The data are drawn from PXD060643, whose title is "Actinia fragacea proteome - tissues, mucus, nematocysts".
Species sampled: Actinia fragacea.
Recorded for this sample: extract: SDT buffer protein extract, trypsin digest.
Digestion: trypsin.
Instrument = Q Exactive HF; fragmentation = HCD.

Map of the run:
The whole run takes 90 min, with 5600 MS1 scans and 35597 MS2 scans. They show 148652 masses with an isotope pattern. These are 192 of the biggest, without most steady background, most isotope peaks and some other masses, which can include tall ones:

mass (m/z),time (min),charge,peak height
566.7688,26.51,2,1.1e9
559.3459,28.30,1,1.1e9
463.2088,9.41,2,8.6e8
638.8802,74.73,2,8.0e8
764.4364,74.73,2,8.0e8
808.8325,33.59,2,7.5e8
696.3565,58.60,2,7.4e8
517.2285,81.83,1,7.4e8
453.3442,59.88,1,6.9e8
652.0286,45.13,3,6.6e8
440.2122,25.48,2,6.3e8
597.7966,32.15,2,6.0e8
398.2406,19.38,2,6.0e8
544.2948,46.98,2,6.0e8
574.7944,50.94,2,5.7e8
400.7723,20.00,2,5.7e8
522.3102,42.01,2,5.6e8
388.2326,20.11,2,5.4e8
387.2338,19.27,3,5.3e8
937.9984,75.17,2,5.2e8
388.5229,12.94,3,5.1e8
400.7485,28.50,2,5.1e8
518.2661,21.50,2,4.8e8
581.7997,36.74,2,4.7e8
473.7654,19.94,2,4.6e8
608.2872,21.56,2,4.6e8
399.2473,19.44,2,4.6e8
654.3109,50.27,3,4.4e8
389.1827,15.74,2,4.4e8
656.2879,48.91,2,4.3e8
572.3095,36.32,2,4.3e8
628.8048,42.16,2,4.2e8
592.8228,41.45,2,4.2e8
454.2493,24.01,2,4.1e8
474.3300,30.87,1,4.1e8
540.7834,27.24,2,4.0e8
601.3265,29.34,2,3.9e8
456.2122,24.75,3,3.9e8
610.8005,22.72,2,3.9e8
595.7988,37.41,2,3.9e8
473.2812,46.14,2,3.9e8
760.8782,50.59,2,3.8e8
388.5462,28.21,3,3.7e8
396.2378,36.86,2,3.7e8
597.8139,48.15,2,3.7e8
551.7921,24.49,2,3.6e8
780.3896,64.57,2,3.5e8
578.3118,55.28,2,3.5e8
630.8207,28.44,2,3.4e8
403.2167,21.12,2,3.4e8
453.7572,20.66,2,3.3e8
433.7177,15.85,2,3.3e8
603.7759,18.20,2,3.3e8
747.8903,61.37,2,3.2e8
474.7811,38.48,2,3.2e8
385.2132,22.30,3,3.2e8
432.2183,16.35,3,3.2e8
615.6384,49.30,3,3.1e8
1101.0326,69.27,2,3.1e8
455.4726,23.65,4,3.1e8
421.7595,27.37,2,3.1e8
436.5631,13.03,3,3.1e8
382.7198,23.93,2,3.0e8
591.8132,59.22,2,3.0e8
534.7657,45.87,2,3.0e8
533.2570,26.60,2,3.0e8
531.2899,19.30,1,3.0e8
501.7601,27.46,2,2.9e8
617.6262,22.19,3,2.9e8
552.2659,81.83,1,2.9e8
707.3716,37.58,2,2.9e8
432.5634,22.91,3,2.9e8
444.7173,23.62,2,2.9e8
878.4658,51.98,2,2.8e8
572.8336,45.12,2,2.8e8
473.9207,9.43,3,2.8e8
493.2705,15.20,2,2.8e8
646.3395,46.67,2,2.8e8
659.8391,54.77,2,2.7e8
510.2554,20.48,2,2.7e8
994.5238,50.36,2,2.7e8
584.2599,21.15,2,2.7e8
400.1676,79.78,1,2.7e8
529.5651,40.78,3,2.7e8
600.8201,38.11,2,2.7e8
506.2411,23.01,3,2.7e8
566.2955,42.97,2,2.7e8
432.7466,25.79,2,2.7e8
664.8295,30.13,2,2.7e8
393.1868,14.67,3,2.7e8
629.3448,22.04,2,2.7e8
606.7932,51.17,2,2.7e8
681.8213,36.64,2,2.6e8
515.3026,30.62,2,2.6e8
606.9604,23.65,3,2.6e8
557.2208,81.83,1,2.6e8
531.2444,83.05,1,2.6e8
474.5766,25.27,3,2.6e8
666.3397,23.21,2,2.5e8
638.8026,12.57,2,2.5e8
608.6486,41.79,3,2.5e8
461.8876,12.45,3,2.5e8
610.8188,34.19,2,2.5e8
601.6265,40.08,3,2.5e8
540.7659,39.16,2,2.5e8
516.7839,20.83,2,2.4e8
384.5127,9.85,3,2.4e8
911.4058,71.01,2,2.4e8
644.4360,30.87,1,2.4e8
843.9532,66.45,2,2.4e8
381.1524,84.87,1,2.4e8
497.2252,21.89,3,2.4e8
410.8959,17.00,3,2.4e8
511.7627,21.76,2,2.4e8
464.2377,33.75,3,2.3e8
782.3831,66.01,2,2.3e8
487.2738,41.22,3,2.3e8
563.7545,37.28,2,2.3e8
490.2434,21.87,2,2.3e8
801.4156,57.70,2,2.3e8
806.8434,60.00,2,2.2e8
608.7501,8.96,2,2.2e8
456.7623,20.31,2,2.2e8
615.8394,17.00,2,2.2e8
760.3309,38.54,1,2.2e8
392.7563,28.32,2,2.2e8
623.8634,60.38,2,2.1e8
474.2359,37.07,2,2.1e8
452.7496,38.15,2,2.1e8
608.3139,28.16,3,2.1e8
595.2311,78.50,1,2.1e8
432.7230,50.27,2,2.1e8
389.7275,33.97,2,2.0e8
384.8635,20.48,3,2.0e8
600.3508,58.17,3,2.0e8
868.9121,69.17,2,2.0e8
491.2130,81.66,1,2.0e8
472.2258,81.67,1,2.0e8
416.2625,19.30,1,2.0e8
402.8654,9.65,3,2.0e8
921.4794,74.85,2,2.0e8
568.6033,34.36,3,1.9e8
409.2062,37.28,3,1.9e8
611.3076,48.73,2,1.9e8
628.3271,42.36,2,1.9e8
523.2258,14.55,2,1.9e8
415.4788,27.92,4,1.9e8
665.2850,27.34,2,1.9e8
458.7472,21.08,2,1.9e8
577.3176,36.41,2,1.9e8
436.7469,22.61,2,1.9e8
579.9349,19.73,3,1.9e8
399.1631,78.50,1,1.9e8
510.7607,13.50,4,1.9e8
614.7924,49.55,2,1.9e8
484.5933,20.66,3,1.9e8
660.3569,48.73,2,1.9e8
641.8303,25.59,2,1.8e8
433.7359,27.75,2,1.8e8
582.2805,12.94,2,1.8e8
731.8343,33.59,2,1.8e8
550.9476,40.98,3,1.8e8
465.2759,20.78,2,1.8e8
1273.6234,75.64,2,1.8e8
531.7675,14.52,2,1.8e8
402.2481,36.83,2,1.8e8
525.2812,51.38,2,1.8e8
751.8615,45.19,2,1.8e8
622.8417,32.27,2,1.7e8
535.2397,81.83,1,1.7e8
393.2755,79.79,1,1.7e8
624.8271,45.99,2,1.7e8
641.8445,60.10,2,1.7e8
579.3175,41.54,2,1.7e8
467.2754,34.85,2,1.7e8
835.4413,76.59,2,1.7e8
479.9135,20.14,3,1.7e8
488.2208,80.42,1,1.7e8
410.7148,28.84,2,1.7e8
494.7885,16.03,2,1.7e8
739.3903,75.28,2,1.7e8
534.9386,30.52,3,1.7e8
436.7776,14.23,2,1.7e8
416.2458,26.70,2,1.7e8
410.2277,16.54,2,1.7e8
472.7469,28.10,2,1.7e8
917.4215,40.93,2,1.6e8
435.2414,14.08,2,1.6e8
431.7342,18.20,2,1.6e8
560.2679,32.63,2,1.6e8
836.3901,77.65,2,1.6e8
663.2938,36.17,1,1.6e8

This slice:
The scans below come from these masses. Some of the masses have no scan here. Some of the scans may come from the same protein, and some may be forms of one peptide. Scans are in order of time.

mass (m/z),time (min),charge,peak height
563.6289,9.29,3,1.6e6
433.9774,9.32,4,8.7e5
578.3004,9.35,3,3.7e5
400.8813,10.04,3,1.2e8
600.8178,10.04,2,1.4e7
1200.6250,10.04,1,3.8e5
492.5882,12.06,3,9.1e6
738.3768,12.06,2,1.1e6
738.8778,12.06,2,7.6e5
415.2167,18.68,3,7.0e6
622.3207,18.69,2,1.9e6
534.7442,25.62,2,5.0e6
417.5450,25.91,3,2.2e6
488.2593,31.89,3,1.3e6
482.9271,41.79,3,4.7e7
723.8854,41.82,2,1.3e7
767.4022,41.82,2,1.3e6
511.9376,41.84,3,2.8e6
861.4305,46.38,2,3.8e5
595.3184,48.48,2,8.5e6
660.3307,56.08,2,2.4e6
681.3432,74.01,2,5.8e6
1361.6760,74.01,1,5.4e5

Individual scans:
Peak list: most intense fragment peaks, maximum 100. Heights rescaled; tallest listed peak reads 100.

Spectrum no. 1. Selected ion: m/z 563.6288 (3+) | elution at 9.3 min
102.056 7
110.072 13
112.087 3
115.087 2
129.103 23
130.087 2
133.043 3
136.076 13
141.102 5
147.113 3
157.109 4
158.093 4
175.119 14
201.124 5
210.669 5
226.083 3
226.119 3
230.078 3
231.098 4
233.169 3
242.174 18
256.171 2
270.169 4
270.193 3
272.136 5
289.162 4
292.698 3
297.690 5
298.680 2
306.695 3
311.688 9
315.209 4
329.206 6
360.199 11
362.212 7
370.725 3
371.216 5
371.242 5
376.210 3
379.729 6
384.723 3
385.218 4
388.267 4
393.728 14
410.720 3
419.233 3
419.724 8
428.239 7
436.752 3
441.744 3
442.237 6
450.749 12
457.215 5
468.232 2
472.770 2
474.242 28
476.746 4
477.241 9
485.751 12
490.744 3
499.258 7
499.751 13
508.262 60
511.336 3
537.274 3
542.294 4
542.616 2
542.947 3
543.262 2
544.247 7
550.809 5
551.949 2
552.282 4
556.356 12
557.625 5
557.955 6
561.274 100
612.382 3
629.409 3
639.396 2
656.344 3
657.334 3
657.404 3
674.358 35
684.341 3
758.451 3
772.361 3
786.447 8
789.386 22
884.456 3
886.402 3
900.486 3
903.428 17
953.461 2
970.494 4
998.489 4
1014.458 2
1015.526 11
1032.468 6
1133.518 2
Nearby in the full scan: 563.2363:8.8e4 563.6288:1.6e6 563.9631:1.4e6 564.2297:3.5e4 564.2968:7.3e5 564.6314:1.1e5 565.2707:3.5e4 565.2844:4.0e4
Candidate: RLTK[Carbamidomethyl]TENDLSNANR
ID confidence: probable, 90%
What each peak is:
- y5, 561.274
- b8^2, 508.262
- y6, 674.358
- y4, 474.242
- y7, 789.386
- y8, 903.428
- b6^2, 393.728
- y1, 175.119
- b8-NH3^2, 499.751
- b4, 556.356
- b7^2, 450.749
- b8, 1015.526
- y3, 360.199
- b6, 786.447
- b8-H2O^2, 499.258
- immonium E, 102.056
- y5-NH3, 544.247
- precursor-NH3^3, 557.955
- b7-NH3^2, 442.237
- y9, 1032.468
- b5^2, 329.206
- y2-NH3, 272.136
- b3, 371.242
- y4-NH3, 457.215
- internal-LS, 201.124
- precursor-H2O^3, 557.625
- b4-NH3^2, 270.169
- y1-H2O, 157.109
- b6-NH3^2, 385.218
- y2, 289.162
- b8-NH3, 998.489
- y1-NH3, 158.093
- internal-TE, 231.098
- b5, 657.404
- y8-NH3, 886.402
- y6-NH3, 657.334
- immonium R-NH3, 112.087
- y6-H2O, 656.344
- a5, 629.409
- b7, 900.486
- b6-H2O^2, 384.723
- a6, 758.451
- b7-H2O^2, 441.744
- internal-ND, 230.078
- y7-NH3, 772.361
- b2, 270.193
- y5-H2O, 543.262
- y9-H2O, 1014.458
- b5-H2O, 639.396
- y10, 1133.518

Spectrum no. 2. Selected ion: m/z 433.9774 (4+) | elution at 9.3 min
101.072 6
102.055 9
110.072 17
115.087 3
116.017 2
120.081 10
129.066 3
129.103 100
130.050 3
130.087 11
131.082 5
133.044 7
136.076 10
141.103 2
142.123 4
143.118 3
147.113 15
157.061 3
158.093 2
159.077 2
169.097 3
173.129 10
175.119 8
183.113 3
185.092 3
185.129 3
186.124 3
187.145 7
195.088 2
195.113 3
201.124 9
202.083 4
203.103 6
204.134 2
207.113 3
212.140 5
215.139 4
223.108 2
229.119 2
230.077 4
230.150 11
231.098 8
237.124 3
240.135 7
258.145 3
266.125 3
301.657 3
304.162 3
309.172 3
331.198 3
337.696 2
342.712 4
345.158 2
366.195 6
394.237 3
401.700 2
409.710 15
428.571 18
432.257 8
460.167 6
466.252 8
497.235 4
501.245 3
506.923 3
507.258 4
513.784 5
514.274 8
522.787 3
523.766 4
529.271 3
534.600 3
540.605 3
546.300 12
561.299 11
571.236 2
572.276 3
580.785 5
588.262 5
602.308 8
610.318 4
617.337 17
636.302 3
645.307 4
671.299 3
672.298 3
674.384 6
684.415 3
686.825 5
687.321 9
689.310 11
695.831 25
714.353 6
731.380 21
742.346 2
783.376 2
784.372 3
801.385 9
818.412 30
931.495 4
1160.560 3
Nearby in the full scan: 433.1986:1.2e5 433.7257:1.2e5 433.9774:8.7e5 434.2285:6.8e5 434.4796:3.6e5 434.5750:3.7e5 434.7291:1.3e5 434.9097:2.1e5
Candidate: LTKTENDLSNANREK
ID confidence: confident, 99%
What each peak is:
- y1-H2O, 129.103
- y7, 818.412
- y12^2, 695.831
- y6, 731.380
- y5, 617.337
- y7^2, 409.710
- y1, 147.113
- y4, 546.300
- y1-NH3, 130.087
- immonium E, 102.055
- y7-NH3, 801.385
- y12-NH3^2, 687.321
- y3, 432.257
- y8^2, 466.252
- a2, 187.145
- y6-NH3, 714.353
- internal-TEND, 460.167
- y6^2, 366.195
- y10^2, 580.785
- y12-H2O^2, 686.825
- y8, 931.495
- b2, 215.139
- y9^2, 523.766
- y11^2, 645.307
- y13^3 13C, 507.258
- y10-NH3^2, 572.276
- y10, 1160.560
- y14^3, 540.605
- y4-NH3, 529.271
- y13^3, 506.923
- y2-H2O, 258.145
- y11-H2O^2, 636.302
- y5^2, 309.172
- internal-TKT, 331.198
- b7^2, 401.700

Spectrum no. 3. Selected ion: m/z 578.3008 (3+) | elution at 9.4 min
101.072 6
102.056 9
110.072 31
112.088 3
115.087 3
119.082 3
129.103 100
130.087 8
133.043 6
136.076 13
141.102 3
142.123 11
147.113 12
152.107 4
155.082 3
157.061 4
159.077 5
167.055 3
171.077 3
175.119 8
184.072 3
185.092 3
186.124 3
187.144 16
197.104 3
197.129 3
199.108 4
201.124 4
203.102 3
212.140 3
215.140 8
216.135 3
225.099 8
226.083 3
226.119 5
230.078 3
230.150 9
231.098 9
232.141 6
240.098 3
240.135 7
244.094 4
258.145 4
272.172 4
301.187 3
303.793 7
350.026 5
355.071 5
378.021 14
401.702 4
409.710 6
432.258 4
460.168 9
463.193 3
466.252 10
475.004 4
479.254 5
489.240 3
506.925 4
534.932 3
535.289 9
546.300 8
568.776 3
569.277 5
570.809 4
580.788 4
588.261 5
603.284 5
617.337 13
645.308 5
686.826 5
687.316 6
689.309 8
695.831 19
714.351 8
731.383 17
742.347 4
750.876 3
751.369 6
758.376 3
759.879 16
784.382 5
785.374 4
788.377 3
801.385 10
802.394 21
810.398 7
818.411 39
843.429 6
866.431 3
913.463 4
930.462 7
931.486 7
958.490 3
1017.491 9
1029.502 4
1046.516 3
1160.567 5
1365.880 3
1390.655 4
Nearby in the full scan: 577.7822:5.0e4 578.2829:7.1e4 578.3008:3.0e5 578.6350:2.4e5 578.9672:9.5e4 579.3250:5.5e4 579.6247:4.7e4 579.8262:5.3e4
Same neutral mass as scan 2, in a different charge state and at about the same time. Shared peaks include that scan's y7^2, y8, y8^2, y10, y10^2, y11^2, y12^2 and y13^3.
Candidate: LTKTENDLSNANREK
ID confidence: confident, 99%
What each peak is:
- y1-H2O, 129.103
- y7, 818.411
- b7, 802.394
- y12^2, 695.831
- y6, 731.383
- a2, 187.144
- y13^2, 759.879
- y5, 617.337
- y1, 147.113
- y8^2, 466.252
- y7-NH3, 801.385
- internal-TEND, 460.168
- immonium E, 102.056
- y1-NH3, 130.087
- y4, 546.300
- y6-NH3, 714.351
- b2, 215.140
- y8, 931.486
- y14^2, 810.398
- y12-NH3^2, 687.316
- y7^2, 409.710
- y13-NH3^2, 751.369
- b7-H2O, 784.382
- y11^2, 645.308
- y10, 1160.567
- y12-H2O^2, 686.826
- y12, 1390.655
- b7-NH3, 785.374
- y13^3, 506.925
- b7^2, 401.702
- y9-NH3, 1029.502
- y10^2, 580.788
- y2-H2O, 258.145
- y3, 432.258
- immonium R-NH3, 112.088
- y9, 1046.516
- b2-H2O, 197.129
- y13-H2O^2, 750.876

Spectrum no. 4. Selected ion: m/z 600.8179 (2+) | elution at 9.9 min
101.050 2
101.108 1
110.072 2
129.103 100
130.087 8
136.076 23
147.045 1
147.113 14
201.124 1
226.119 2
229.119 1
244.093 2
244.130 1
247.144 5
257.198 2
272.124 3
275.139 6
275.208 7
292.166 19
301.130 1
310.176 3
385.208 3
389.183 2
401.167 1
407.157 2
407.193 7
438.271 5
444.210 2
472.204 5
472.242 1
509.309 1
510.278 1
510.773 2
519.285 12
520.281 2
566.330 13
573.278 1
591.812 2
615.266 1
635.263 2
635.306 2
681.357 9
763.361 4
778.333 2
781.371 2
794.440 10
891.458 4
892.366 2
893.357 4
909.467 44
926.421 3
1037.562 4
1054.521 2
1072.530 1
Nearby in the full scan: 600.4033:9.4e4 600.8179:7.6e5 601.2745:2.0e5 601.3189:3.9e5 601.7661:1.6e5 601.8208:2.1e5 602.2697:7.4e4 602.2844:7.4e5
Candidate: YKDLDGAYKK
ID confidence: confident, 99%
What each peak is:
- y1-H2O, 129.103
- y8, 909.467
- immonium Y, 136.076
- b2, 292.166
- y1, 147.113
- y5, 566.330
- y9^2, 519.285
- y7, 794.440
- y6, 681.357
- y1-NH3, 130.087
- b3, 407.193
- y2, 275.208
- b2-NH3, 275.139
- y3, 438.271
- y8-H2O, 891.458
- b7, 763.361
- y9, 1037.562
- b8, 926.421
- y9-NH3^2, 510.773
- b5, 635.306
- internal-DGA, 244.093
- b4, 520.281
- y2-H2O, 257.198
- internal-DGAY, 407.157
- b3-H2O, 389.183
- precursor-H2O^2, 591.812
- b9, 1054.521
- immonium K, 101.108
- internal-KD, 244.130
- internal-DLDG, 401.167
- internal-KDLD, 472.242
- internal-DL, 229.119
- internal-DL-CO, 201.124
- y9-H2O^2, 510.278
- y4, 509.309

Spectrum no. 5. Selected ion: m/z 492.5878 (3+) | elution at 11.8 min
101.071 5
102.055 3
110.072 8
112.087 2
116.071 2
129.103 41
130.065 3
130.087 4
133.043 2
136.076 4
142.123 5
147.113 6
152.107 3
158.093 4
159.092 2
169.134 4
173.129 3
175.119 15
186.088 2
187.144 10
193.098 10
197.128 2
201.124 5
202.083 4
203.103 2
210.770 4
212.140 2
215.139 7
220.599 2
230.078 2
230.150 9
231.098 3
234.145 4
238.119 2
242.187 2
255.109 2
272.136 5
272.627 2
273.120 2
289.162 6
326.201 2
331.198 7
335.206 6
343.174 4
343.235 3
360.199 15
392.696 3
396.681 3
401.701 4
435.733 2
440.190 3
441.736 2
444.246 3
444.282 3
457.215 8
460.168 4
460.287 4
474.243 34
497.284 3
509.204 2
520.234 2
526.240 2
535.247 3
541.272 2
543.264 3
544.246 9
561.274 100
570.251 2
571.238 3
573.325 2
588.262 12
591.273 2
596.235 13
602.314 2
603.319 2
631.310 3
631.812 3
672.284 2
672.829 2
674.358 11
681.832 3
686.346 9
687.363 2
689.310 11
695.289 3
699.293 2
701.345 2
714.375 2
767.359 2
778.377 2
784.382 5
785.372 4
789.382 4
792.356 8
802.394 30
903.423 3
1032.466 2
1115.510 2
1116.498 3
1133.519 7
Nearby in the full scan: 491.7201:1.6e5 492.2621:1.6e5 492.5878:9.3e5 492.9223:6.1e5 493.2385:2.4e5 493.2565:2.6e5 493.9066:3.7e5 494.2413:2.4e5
Compared with scan 1, the neutral mass is about 213.12 Da lighter. Recurring here: that scan's y3, y4, y5, y6, y7, y8, y9 and y10. Shifted by that mass: that scan's b4 to 343.235 (b3 here), b5 to 444.282 (b4 here), b6 to 573.325 (b5 here), b7 to 687.363 (b6 here), b8 to 802.394 (b7 here).
Candidate: LTKTENDLSNANR
ID confidence: confident, 99%
What each peak is:
- y5, 561.274
- y4, 474.243
- b7, 802.394
- y3, 360.199
- y1, 175.119
- y6, 674.358
- a2, 187.144
- internal-TK, 230.150
- y5-NH3, 544.246
- y4-NH3, 457.215
- b2, 215.139
- y10, 1133.519
- internal-TKT, 331.198
- y2, 289.162
- y2-NH3, 272.136
- internal-LS, 201.124
- b7-H2O, 784.382
- b7^2, 401.701
- internal-SN, 202.083
- y1-NH3, 158.093
- y3-NH3, 343.174
- b7-NH3, 785.372
- internal-TEND, 460.168
- y7, 789.382
- y11^2 13C, 631.812
- b3, 343.235
- y5-H2O, 543.264
- internal-LS-CO, 173.129
- y12^2, 681.832
- y11^2, 631.310
- internal-TE, 231.098
- immonium E, 102.055
- b7-H2O^2, 392.696
- y8, 903.423
- y10-NH3, 1116.498
- b4, 444.282
- y9, 1032.466
- internal-TK-H2O, 212.140
- internal-TE-CO, 203.103
- immonium R-NH3, 112.087
- internal-SNA-H2O, 255.109
- internal-SNA, 273.120
- internal-ND, 230.078
- b5, 573.325
- y12-H2O^2, 672.829
- y10-H2O, 1115.510
- y5-NH3^2, 272.627
- internal-NA, 186.088
- b2-H2O, 197.128
- b6, 687.363

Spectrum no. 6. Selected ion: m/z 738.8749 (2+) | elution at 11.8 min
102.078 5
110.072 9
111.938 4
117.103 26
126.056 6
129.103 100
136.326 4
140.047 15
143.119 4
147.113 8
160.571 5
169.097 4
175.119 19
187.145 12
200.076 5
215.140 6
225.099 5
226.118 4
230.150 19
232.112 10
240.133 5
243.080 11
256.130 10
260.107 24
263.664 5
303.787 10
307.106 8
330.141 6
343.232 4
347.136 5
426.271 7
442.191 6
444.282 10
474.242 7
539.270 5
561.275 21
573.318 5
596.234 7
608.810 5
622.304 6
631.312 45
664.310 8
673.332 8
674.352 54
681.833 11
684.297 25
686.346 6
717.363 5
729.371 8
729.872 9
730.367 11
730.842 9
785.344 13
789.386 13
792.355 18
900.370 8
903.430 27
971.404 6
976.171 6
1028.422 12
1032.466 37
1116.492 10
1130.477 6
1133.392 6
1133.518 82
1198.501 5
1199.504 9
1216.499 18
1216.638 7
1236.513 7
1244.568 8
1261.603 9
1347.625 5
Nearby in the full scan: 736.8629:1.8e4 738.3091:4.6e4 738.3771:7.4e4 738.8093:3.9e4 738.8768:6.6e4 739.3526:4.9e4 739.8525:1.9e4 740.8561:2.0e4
Candidate: LTKTENDLSNANR with an M+1 precursor
ID confidence: probable, 90%
What each peak is:
- y10, 1133.518
- y6, 674.352
- y11^2, 631.312
- y9, 1032.466
- y8, 903.430
- y5, 561.275
- internal-TK, 230.150
- y1, 175.119
- y7, 789.386
- a2, 187.145
- y12^2, 681.833
- b4, 444.282
- y10-NH3, 1116.492
- precursor-NH3^2, 729.872
- y11, 1261.603
- precursor-H2O^2, 729.371
- y4, 474.242
- b4-H2O, 426.271
- y11-H2O^2, 622.304
- b2, 215.140
- b5, 573.318
- b3, 343.232

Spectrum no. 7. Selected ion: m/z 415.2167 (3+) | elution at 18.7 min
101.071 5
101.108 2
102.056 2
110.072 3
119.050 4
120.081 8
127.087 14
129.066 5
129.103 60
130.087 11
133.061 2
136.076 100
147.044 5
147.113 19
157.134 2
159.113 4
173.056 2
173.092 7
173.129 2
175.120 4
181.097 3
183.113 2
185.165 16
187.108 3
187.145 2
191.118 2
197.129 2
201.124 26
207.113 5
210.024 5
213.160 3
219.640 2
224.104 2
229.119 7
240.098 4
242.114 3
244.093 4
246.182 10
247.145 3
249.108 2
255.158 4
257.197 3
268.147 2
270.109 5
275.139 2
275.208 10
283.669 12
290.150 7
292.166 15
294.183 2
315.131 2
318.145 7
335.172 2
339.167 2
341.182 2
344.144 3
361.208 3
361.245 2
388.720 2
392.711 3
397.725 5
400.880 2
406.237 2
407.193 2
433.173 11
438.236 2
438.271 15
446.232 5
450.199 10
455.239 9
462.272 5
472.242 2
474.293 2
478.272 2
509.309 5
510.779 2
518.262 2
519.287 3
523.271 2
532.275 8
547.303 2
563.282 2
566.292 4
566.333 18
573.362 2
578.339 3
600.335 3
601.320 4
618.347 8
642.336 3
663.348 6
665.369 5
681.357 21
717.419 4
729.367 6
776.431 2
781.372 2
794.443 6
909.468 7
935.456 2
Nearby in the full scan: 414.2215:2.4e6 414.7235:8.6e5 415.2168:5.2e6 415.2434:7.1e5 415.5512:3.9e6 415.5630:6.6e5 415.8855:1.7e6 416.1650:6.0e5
Against scan 4, the neutral mass is about 43.01 Da heavier. Recurring here: scan 4's y2, y3, y4, y5, y6, y7, y8 and y9^2. Moved by the same mass: that scan's b2 to 335.172, b3 to 450.199, b4 to 563.282.
Candidate: [Carbamyl]-YKDLDGAYKK
ID confidence: probable, 90%
What each peak is:
- immonium Y, 136.076
- y1-H2O, 129.103
- internal-DL-CO, 201.124
- y6, 681.357
- y1, 147.113
- y5, 566.333
- y3, 438.271
- internal-YK, 292.166
- y5^2, 283.669
- b3-NH3, 433.173
- y1-NH3, 130.087
- y2, 275.208
- b3, 450.199
- y8^2, 455.239
- internal-DL, 229.119
- y8, 909.468
- b2-NH3, 318.145
- y7, 794.443
- y6-H2O, 663.348
- internal-GA-CO, 101.071
- y7^2, 397.725
- y8-H2O^2, 446.232
- y4, 509.309
- internal-GA, 129.066
- y4^2, 255.158
- internal-DGA, 244.093
- y9^2, 519.287
- y2-H2O, 257.197
- internal-DLD, 344.144
- b2, 335.172
- y7-H2O^2, 388.720
- b4, 563.282
- y3^2, 219.640
- internal-KDLD, 472.242
- immonium K, 101.108
- y7-H2O, 776.431
- internal-DG, 173.056
- y6^2, 341.182

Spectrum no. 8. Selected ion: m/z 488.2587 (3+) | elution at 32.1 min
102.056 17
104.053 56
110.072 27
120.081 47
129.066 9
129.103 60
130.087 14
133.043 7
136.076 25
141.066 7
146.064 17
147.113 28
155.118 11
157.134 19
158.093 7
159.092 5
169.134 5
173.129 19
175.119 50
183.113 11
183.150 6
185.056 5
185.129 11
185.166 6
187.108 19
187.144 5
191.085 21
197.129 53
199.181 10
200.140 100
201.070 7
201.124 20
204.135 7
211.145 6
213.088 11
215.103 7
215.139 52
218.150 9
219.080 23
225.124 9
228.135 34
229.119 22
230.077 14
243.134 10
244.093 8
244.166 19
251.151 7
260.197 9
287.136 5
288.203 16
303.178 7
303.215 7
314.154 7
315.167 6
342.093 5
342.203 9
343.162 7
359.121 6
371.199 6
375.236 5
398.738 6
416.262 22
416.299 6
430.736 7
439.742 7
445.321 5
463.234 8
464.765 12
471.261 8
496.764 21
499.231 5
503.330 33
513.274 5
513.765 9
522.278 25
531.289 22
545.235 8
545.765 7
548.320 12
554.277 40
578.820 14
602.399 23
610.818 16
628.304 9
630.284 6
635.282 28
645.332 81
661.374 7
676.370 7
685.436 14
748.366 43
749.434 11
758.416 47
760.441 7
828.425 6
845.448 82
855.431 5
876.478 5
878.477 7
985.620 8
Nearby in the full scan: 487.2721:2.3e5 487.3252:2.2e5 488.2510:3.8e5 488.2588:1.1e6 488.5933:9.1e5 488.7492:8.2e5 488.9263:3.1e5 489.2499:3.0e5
Candidate: ELLDNEM[Oxidation]VSLRK
ID confidence: confident, 99%
What each peak is:
- y3-NH3^2, 200.140
- y1-H2O, 129.103
- immonium M, 104.053
- a2, 215.139
- y9^2, 554.277
- y4, 503.330
- y1, 147.113
- y9-CH4SO^2, 522.278
- y5, 602.399
- y8^2, 496.764
- a1, 102.056
- y10^2, 610.818
- y1-NH3, 130.087
- y6-CH4SO, 685.436
- y10-CH4SO^2, 578.820
- y8-CH4SO^2, 464.765
- y6, 749.434
- b2, 243.134
- internal-LLD, 342.203
- b2-H2O, 225.124
- y7-H2O^2, 430.736
- y9-NH3^2, 545.765
- internal-LDN, 343.162
- y7^2, 439.742
- y2, 303.215
- y7, 878.477
- internal-DNE, 359.121
- y3, 416.299

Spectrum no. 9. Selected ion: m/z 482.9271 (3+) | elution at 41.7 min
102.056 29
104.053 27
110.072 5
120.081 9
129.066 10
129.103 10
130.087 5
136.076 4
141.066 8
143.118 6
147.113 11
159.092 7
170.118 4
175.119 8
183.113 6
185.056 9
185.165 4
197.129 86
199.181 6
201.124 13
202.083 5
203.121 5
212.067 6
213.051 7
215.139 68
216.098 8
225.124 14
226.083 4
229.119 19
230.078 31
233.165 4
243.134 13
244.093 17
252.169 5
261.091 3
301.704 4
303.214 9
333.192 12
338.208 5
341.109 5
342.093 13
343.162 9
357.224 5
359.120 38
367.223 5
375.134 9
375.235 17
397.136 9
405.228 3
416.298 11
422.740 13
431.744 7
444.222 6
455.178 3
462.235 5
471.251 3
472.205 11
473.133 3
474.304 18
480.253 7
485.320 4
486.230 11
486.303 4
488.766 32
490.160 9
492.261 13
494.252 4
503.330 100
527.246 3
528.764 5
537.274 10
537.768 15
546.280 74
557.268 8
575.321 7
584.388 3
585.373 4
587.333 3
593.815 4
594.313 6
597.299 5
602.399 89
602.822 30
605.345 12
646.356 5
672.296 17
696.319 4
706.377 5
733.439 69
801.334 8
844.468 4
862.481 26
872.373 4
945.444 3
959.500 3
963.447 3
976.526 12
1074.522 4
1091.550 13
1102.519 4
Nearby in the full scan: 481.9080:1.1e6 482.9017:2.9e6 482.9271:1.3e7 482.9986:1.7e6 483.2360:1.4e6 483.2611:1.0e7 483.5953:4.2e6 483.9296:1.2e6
Compared with scan 8, the neutral mass is about 15.99 Da lighter. Shared peaks include that scan's b2, y1, y2, y3, y4 and y5. Moved by the same mass, divided by the ion's charge: scan 8's y6 to 733.439, y7 to 862.481, y7^2 to 431.744, y8^2 to 488.766, y9^2 to 546.280.
Candidate: ELLDNEMVSLRK
ID confidence: confident, 99%
What each peak is:
- y4, 503.330
- y5, 602.399
- y9^2, 546.280
- y6, 733.439
- a2, 215.139
- internal-DNE, 359.120
- y8^2, 488.766
- internal-DN, 230.078
- y10^2, 602.822
- a1, 102.056
- immonium M, 104.053
- y7, 862.481
- internal-LD, 229.119
- internal-NE, 244.093
- y9-NH3^2, 537.768
- b2-H2O, 225.124
- internal-SL, 201.124
- y7-H2O^2, 422.740
- b2, 243.134
- y9, 1091.550
- y8, 976.526
- y1, 147.113
- y3, 416.298
- internal-LDNE, 472.205
- y9-H2O^2, 537.274
- y1-H2O, 129.103
- y2, 303.214
- internal-NEM, 375.134
- internal-LDN, 343.162
- internal-DNEM, 490.160
- internal-NE-CO, 216.098
- y8-NH3^2, 480.253
- y7^2, 431.744
- internal-SL-H2O, 183.113
- y10-NH3^2, 594.313
- internal-DN-CO, 202.083
- y1-NH3, 130.087
- internal-SLR, 357.224
- y6^2, 367.223
- y4^2, 252.169
- b3-H2O, 338.208
- internal-DNE-H2O, 341.109
- internal-NE-H2O, 226.083
- b6-H2O, 696.319
- y4-H2O, 485.320
- y5^2, 301.704
- y10-H2O^2, 593.815
- y7-H2O, 844.468
- y9-NH3, 1074.522
- y4-NH3, 486.303
- y5-NH3, 585.373
- y8-NH3, 959.500
- y5-H2O, 584.388
- internal-EM, 261.091
Likely co-fragmented peptide: DRVDADEALEWK/3 at m/z 482.90, with y2 333.192, y3 462.235, b4 486.230, b5 557.268, y4 575.321, y5 646.356, b6 672.296, b7 801.334, b8 872.373

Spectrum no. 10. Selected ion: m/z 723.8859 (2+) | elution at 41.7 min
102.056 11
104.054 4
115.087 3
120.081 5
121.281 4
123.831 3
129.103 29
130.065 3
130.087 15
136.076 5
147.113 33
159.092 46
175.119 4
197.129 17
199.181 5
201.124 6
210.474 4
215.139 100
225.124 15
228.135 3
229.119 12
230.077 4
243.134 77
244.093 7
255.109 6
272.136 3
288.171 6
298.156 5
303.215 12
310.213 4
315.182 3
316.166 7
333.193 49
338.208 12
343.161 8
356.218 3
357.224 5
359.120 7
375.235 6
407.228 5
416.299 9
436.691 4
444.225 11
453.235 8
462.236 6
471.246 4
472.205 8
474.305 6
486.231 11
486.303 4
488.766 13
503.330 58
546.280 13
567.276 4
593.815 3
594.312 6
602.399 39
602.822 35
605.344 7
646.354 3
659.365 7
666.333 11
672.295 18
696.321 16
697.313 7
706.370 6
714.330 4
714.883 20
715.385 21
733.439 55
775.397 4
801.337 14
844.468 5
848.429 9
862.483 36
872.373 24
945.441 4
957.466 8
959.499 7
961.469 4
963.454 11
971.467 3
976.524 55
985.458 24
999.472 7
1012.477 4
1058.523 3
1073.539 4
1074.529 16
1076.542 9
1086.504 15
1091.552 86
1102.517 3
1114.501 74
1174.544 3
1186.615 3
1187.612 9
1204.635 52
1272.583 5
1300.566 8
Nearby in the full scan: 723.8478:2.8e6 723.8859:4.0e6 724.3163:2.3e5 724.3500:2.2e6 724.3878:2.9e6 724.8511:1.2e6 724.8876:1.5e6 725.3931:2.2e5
Same neutral mass as scan 9, in a different charge state and at about the same time. Recurring here: scan 9's y5, y6, y7, y8, y8^2, y9, y9^2 and y10^2.
Candidate: ELLDNEMVSLRK
ID confidence: confident, 99%
What each peak is:
- a2, 215.139
- y9, 1091.552
- b2, 243.134
- y4, 503.330
- y8, 976.524
- y6, 733.439
- y10, 1204.635
- y5, 602.399
- y7, 862.483
- y10^2, 602.822
- y1, 147.113
- y1-H2O, 129.103
- precursor-H2O^2 13C, 715.385
- precursor-H2O^2, 714.883
- b6-H2O, 696.321
- y9-NH3, 1074.529
- b2-H2O, 225.124
- y1-NH3, 130.087
- y9^2, 546.280
- y8^2, 488.766
- y2, 303.215
- b3-H2O, 338.208
- internal-LD, 229.119
- a1, 102.056
- y10-NH3, 1187.612
- y3, 416.299
- internal-LDN, 343.161
- internal-LDNE, 472.205
- b4-H2O, 453.235
- internal-NE, 244.093
- y8-NH3, 959.499
- internal-DNE, 359.120
- y11^2, 659.365
- internal-SL, 201.124
- y10-NH3^2, 594.312
- internal-SLR, 357.224
- y7-H2O, 844.468
- y9-H2O, 1073.539
- immonium M, 104.054
- internal-DN, 230.077
- b6, 714.330
- b4, 471.246
- y4-NH3, 486.303
- b5-H2O, 567.276
- y10-H2O^2, 593.815
- b3, 356.218
- y10-H2O, 1186.615
Likely co-fragmented peptide: DRVDADEALEWK/2 at m/z 723.85, with b2 272.136, y2 333.193, y3 462.236, b4 486.231, y5 646.354, b6 672.295, y6 775.397, b7 801.337, b8 872.373, y8 961.469, b9 985.458, b10 1114.501

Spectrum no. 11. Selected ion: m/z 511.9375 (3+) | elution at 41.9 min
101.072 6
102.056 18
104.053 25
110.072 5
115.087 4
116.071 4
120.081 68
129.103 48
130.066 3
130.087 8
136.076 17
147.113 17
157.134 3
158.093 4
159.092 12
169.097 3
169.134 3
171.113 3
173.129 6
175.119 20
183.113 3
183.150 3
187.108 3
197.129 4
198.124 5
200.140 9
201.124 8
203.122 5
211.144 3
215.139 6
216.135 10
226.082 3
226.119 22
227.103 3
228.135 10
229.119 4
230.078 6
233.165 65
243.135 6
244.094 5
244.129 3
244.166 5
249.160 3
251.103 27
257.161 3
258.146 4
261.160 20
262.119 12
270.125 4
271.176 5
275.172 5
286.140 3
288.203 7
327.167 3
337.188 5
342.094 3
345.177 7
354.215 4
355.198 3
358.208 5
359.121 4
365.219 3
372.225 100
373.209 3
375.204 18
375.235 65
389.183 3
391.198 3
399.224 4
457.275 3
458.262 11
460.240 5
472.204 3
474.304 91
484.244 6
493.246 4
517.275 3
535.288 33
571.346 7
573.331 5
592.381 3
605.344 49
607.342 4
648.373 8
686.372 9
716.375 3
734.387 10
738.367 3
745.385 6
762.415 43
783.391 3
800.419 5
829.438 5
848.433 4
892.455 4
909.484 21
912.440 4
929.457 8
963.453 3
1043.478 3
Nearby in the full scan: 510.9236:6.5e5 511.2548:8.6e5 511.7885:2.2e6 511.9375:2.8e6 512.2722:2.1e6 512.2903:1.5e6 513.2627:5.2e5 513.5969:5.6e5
Candidate: SKELLDNEMVSLR
ID confidence: confident, 98%
What each peak is:
- y4, 474.304
- y3, 375.235
- y5, 605.344
- immonium M, 104.053
- y1, 175.119
- immonium E, 102.056
- b4, 458.262
- b2, 216.135
- y6, 734.387
- b6, 686.372
- b8, 929.457
- y2, 288.203
- b5, 571.346
- b3, 345.177
- b7, 800.419
- y2-NH3, 271.176
- b2-H2O, 198.124
- y3-NH3, 358.208
- y1-NH3, 158.093
- b8-NH3, 912.440
- y7, 848.433
- internal-DNE, 359.121
- b3-H2O, 327.167
- y4-NH3, 457.275
- y6-H2O, 716.375
- y8, 963.453
- internal-LDNE, 472.204
- b7-NH3, 783.391
- b9-NH3, 1043.478

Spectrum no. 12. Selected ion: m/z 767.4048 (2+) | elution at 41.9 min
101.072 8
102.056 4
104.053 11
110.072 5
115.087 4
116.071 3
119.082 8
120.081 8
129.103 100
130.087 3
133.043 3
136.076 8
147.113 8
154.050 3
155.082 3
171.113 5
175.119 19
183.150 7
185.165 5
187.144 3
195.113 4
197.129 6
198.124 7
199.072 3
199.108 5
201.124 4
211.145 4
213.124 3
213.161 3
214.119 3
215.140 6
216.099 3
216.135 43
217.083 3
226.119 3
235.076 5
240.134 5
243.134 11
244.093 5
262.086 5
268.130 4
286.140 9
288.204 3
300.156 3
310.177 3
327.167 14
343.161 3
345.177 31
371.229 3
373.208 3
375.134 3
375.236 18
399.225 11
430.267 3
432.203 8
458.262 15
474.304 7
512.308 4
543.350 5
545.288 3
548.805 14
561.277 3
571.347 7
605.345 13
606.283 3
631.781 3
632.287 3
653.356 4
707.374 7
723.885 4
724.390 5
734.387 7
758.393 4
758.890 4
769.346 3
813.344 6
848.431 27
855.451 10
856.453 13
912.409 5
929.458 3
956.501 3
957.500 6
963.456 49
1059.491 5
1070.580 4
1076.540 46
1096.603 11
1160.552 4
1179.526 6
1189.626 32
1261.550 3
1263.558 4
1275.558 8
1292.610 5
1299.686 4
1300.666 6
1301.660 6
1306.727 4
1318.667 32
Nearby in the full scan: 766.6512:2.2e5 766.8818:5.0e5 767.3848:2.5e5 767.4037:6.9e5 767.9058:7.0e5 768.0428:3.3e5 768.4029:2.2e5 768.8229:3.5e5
The same neutral mass as scan 11, in a different charge state and at about the same time. Recurring here: that scan's y1, y2, y3, y4, y5, y6, y7 and y8.
Candidate: SKELLDNEMVSLR
ID confidence: confident, 99%
What each peak is:
- y8, 963.456
- y9, 1076.540
- b2, 216.135
- y11, 1318.667
- y10, 1189.626
- b3, 345.177
- y7, 848.431
- y1, 175.119
- y3, 375.236
- b4, 458.262
- b3-H2O, 327.167
- y5, 605.345
- internal-EL, 243.134
- immonium M, 104.053
- b5, 571.347
- b2-H2O, 198.124
- y4, 474.304
- y6, 734.387
- y11-H2O 13C, 1301.660
- internal-EL-CO, 215.140
- y11-H2O, 1300.666
- internal-NE, 244.093
- a5, 543.350
- b2-NH3, 199.108
- y12^2 13C, 724.390
- internal-SL, 201.124
- y12^2, 723.885
- immonium E, 102.056
- precursor-NH3^2, 758.890
- precursor-H2O^2, 758.393
- y2, 288.204
- internal-KEL, 371.229
- a4, 430.267
- internal-LDN, 343.161
- internal-NE-CO, 216.099
- b8, 929.458
- internal-NEM, 375.134

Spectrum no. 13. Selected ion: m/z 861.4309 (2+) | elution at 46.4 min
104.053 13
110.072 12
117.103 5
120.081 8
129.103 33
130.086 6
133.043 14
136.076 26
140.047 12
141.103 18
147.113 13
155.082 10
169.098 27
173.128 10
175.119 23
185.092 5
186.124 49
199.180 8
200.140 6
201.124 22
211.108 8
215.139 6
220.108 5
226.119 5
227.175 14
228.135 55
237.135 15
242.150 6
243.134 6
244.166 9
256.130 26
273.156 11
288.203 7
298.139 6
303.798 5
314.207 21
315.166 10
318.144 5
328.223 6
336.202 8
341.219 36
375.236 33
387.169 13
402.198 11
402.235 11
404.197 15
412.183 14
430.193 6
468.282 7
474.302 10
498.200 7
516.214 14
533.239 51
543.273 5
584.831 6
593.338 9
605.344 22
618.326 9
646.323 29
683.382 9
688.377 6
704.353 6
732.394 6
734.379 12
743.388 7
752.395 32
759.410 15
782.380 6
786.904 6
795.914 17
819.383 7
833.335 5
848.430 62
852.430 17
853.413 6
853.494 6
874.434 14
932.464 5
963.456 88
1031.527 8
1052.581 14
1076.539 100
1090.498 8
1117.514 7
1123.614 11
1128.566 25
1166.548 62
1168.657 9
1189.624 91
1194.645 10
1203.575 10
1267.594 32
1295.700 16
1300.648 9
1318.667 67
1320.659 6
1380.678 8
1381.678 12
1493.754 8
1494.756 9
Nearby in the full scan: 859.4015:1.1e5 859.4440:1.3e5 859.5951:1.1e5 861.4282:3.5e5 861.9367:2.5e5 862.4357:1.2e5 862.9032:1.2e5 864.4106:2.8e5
Relative to scan 12, the neutral mass is about 188.05 Da heavier. Recurring here: scan 12's y3, y4, y5, y7, y8, y9, y10 and y11. Shifted by that mass: scan 12's b2 to 404.197 (b3 here), b3 to 533.239 (b4 here), b4 to 646.323 (b5 here), b5 to 759.410 (b6 here), b8 to 1117.514 (b9 here).
Candidate: MSK[Carbamidomethyl]ELLDNEMVSLR
ID confidence: likely, 75%
What each peak is:
- y9, 1076.539
- y10, 1189.624
- y8, 963.456
- y11, 1318.667
- y7, 848.430
- b4, 533.239
- y3, 375.236
- y12^2, 752.395
- b5, 646.323
- y1, 175.119
- internal-SL, 201.124
- y5, 605.344
- precursor-H2O^2, 852.430
- y13^2, 795.914
- b3, 404.197
- b6, 759.410
- b7, 874.434
- internal-LL, 227.175
- b4-NH3, 516.214
- immonium M, 104.053
- b3-NH3, 387.169
- internal-SK[Carbamidomethyl], 273.156
- internal-SK[Carbamidomethyl]E, 402.198
- y4, 474.302
- internal-SL-CO, 173.128
- internal-K[Carbamidomethyl]E, 315.166
- a5, 618.326
- y11-H2O, 1300.648
- internal-LL-CO, 199.180
- y2, 288.203
- y12-H2O^2, 743.388
- b9, 1117.514
- y13-H2O^2, 786.904
- internal-EL-CO, 215.139
- internal-EL, 243.134

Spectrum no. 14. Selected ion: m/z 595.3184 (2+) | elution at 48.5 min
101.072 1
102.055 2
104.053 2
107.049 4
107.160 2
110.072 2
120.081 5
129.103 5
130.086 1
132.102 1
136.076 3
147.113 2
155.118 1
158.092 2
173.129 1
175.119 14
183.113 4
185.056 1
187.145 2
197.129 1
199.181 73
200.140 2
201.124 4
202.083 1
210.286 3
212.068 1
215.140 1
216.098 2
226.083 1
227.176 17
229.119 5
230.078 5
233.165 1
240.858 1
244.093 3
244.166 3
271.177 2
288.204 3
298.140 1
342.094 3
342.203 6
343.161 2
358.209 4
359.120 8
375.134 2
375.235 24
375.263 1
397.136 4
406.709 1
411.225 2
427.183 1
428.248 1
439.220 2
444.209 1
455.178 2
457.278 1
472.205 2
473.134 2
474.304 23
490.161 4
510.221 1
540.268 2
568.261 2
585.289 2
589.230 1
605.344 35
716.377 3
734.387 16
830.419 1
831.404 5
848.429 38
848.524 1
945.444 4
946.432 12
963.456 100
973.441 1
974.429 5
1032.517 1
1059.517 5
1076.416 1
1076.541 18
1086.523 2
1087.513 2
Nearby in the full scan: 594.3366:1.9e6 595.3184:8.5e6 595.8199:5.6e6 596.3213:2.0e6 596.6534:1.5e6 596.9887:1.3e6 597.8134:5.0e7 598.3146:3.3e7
Compared with scan 11, this peptide measures about 344.17 Da lighter. Recurring here: scan 11's y1, y2, y3, y4, y5, y6, y7 and y8. Moved by the same mass: that scan's b5 to 227.176 (b2 here), b6 to 342.203 (b3 here), b8 to 585.289 (b5 here).
Candidate: LLDNEMVSLR
ID confidence: confident, 99%
What each peak is:
- y8, 963.456
- a2, 199.181
- y7, 848.429
- y5, 605.344
- y3, 375.235
- y4, 474.304
- y9, 1076.541
- b2, 227.176
- y6, 734.387
- y1, 175.119
- y8-NH3, 946.432
- internal-DNE, 359.120
- b3, 342.203
- y7-NH3, 831.404
- internal-LD, 229.119
- y9-NH3, 1059.517
- internal-DN, 230.078
- y3-NH3, 358.209
- y8-H2O, 945.444
- internal-SL, 201.124
- internal-DNEM, 490.161
- internal-SL-H2O, 183.113
- y2, 288.204
- internal-NE, 244.093
- y6-H2O, 716.377
- y2-NH3, 271.177
- internal-NE-CO, 216.098
- immonium M, 104.053
- immonium E, 102.055
- b5, 585.289
- internal-NEM, 375.134
- y1-NH3, 158.092
- b5-NH3, 568.261
- b4-NH3, 439.220
- internal-LDNE, 472.205
- internal-LDN, 343.161
- y7-H2O, 830.419
- internal-DN-CO, 202.083
- y4-NH3, 457.278
- internal-NE-H2O, 226.083
- internal-SL-CO, 173.129

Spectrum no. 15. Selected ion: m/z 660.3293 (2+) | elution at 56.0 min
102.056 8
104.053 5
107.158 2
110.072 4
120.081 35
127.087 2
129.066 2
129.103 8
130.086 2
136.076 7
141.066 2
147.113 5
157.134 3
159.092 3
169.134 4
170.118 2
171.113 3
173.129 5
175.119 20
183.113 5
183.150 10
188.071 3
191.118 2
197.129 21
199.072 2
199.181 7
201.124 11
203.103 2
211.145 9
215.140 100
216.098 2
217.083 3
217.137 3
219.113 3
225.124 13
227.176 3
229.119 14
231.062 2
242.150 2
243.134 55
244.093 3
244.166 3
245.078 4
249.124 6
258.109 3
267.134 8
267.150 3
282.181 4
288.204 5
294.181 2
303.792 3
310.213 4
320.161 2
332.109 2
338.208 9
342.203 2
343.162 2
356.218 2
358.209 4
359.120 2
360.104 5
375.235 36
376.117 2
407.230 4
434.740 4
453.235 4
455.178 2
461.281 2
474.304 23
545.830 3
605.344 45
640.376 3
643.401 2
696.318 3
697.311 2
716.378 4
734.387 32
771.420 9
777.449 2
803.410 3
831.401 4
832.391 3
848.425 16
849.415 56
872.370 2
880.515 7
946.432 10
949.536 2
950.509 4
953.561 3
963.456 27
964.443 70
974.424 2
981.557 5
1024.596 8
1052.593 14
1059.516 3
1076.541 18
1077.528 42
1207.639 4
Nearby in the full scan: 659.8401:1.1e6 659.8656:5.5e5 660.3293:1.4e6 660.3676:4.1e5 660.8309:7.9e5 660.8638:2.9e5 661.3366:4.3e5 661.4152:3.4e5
Against scan 10, the neutral mass is about 127.11 Da lighter. Shared peaks include that scan's b2 and b3. Shifted by that mass: that scan's y8 to 849.415 (y7 here), y9 to 964.443 (y8 here), y10 to 1077.528 (y9 here).
Candidate: ELLDN[Deamidated]EMVSLR
ID confidence: confident, 99%
What each peak is:
- a2, 215.140
- y8, 964.443
- y7, 849.415
- b2, 243.134
- y5, 605.344
- y9, 1077.528
- y3, 375.235
- y6, 734.387
- y4, 474.304
- y1, 175.119
- internal-LD, 229.119
- b2-H2O, 225.124
- internal-SL, 201.124
- y8-H2O, 946.432
- b3-H2O, 338.208
- a1, 102.056
- internal-LL-CO, 199.181
- internal-SL-H2O, 183.113
- internal-SL-CO, 173.129
- y2, 288.204
- immonium M, 104.053
- internal-DN[Deamidated]E, 360.104
- y7-H2O, 831.401
- y3-NH3, 358.209
- internal-N[Deamidated]E, 245.078
- y6-H2O, 716.378
- b4-H2O, 453.235
- y7-NH3, 832.391
- y9-H2O, 1059.516
- internal-LL, 227.176
- internal-N[Deamidated]E-CO, 217.083
- b6-H2O, 697.311
- internal-LLD, 342.203
- internal-DN[Deamidated], 231.062
- internal-N[Deamidated]EM, 376.117
- b3, 356.218

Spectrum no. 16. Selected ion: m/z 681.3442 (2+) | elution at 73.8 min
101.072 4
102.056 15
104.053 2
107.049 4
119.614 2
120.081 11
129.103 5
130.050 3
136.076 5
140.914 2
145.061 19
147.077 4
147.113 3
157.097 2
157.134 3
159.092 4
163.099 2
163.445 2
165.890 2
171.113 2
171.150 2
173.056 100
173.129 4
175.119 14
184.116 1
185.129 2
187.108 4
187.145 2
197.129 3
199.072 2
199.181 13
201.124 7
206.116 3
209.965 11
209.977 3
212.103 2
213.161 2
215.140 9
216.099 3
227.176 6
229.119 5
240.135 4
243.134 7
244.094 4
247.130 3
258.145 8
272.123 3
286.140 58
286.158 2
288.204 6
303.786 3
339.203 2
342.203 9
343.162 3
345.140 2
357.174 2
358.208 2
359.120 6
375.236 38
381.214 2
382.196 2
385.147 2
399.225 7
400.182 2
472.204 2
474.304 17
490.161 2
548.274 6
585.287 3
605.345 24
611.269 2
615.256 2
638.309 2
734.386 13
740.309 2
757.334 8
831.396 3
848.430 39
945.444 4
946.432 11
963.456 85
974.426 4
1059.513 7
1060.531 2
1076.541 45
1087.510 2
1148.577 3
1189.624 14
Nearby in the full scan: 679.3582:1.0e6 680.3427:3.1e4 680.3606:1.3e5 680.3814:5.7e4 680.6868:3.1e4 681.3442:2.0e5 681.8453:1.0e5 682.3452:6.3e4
Compared with scan 15, the neutral mass is about 42.03 Da heavier. Recurring here: scan 15's y1, y2, y3, y4, y5 and y6.
Candidate: [Carbamyl]-ELLDNEMVSLR
ID confidence: probable, 90%
What each peak is:
- b1, 173.056
- y8, 963.456
- b2, 286.140
- y9, 1076.541
- y7, 848.430
- y3, 375.236
- y5, 605.345
- a1, 145.061
- y4, 474.304
- immonium E, 102.056
- y1, 175.119
- y10, 1189.624
- internal-LL-CO, 199.181
- y6, 734.386
- y8-NH3, 946.432
- internal-LLD, 342.203
- a2, 258.145
- b6, 757.334
- internal-SL, 201.124
- y9-NH3, 1059.513
- b3, 399.225
- internal-DNE, 359.120
- y2, 288.204
- internal-LL, 227.176
- internal-LD, 229.119
- y8-H2O, 945.444
- internal-VS, 187.108
- internal-NE, 244.094
- internal-SL-CO, 173.129
- internal-NE-CO, 216.099
- internal-LDN, 343.162
- y7-NH3, 831.396
- immonium M, 104.053
- y3-NH3, 358.208
- internal-DNEM, 490.161
- b5-NH3, 611.269
- internal-LDNE, 472.204
- b6-NH3, 740.309
- b3-H2O, 381.214

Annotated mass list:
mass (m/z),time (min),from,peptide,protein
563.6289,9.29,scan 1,RLTK[Carbamidomethyl]TENDLSNANR,Major antigen-like (A0A6P8ILG1)
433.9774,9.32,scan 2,LTKTENDLSNANREK,Major antigen-like (A0A6P8ILG1)
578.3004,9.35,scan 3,LTKTENDLSNANREK,Major antigen-like (A0A6P8ILG1)
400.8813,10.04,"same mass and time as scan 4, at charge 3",YKDLDGAYKK,Major antigen-like (A0A6P8ILG1)
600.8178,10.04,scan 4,YKDLDGAYKK,Major antigen-like (A0A6P8ILG1)
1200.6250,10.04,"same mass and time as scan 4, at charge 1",YKDLDGAYKK,Major antigen-like (A0A6P8ILG1)
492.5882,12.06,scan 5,LTKTENDLSNANR,Major antigen-like (A0A6P8ILG1)
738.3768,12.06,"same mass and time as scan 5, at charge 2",LTKTENDLSNANR,Major antigen-like (A0A6P8ILG1)
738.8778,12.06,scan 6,LTKTENDLSNANR with an M+1 precursor,Major antigen-like (A0A6P8ILG1)
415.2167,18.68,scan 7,[Carbamyl]-YKDLDGAYKK,Major antigen-like (A0A6P8ILG1)
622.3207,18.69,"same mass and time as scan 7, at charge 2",[Carbamyl]-YKDLDGAYKK,Major antigen-like (A0A6P8ILG1)
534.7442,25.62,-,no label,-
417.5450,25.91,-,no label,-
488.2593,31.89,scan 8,ELLDNEM[Oxidation]VSLRK,Major antigen-like (A0A6P8ILG1)
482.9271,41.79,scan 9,ELLDNEMVSLRK,Major antigen-like (A0A6P8ILG1)
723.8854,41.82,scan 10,ELLDNEMVSLRK,Major antigen-like (A0A6P8ILG1)
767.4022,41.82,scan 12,SKELLDNEMVSLR,Major antigen-like (A0A6P8ILG1)
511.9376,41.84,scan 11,SKELLDNEMVSLR,Major antigen-like (A0A6P8ILG1)
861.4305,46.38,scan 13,MSK[Carbamidomethyl]ELLDNEMVSLR (uncertain),"Major antigen-like (A0A6P8ILG1), if the peptide is right"
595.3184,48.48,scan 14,LLDNEMVSLR,Major antigen-like (A0A6P8ILG1)
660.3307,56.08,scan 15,ELLDN[Deamidated]EMVSLR,Major antigen-like (A0A6P8ILG1)
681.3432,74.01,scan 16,[Carbamyl]-ELLDNEMVSLR,Major antigen-like (A0A6P8ILG1)
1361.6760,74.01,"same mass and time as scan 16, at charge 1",[Carbamyl]-ELLDNEMVSLR,Major antigen-like (A0A6P8ILG1)

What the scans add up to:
- Scans 1, 2, 3, 4, 5, 6, 7, 8, 9, 10, 11, 12, 14, 15 and 16: 8 peptides of Major antigen-like (LOC116302485, A0A6P8ILG1, Actinia tenebrosa). These scans cover residues 2052-2061 and 2065-2094 of its 2835 residues. Scan 13 may belong here too.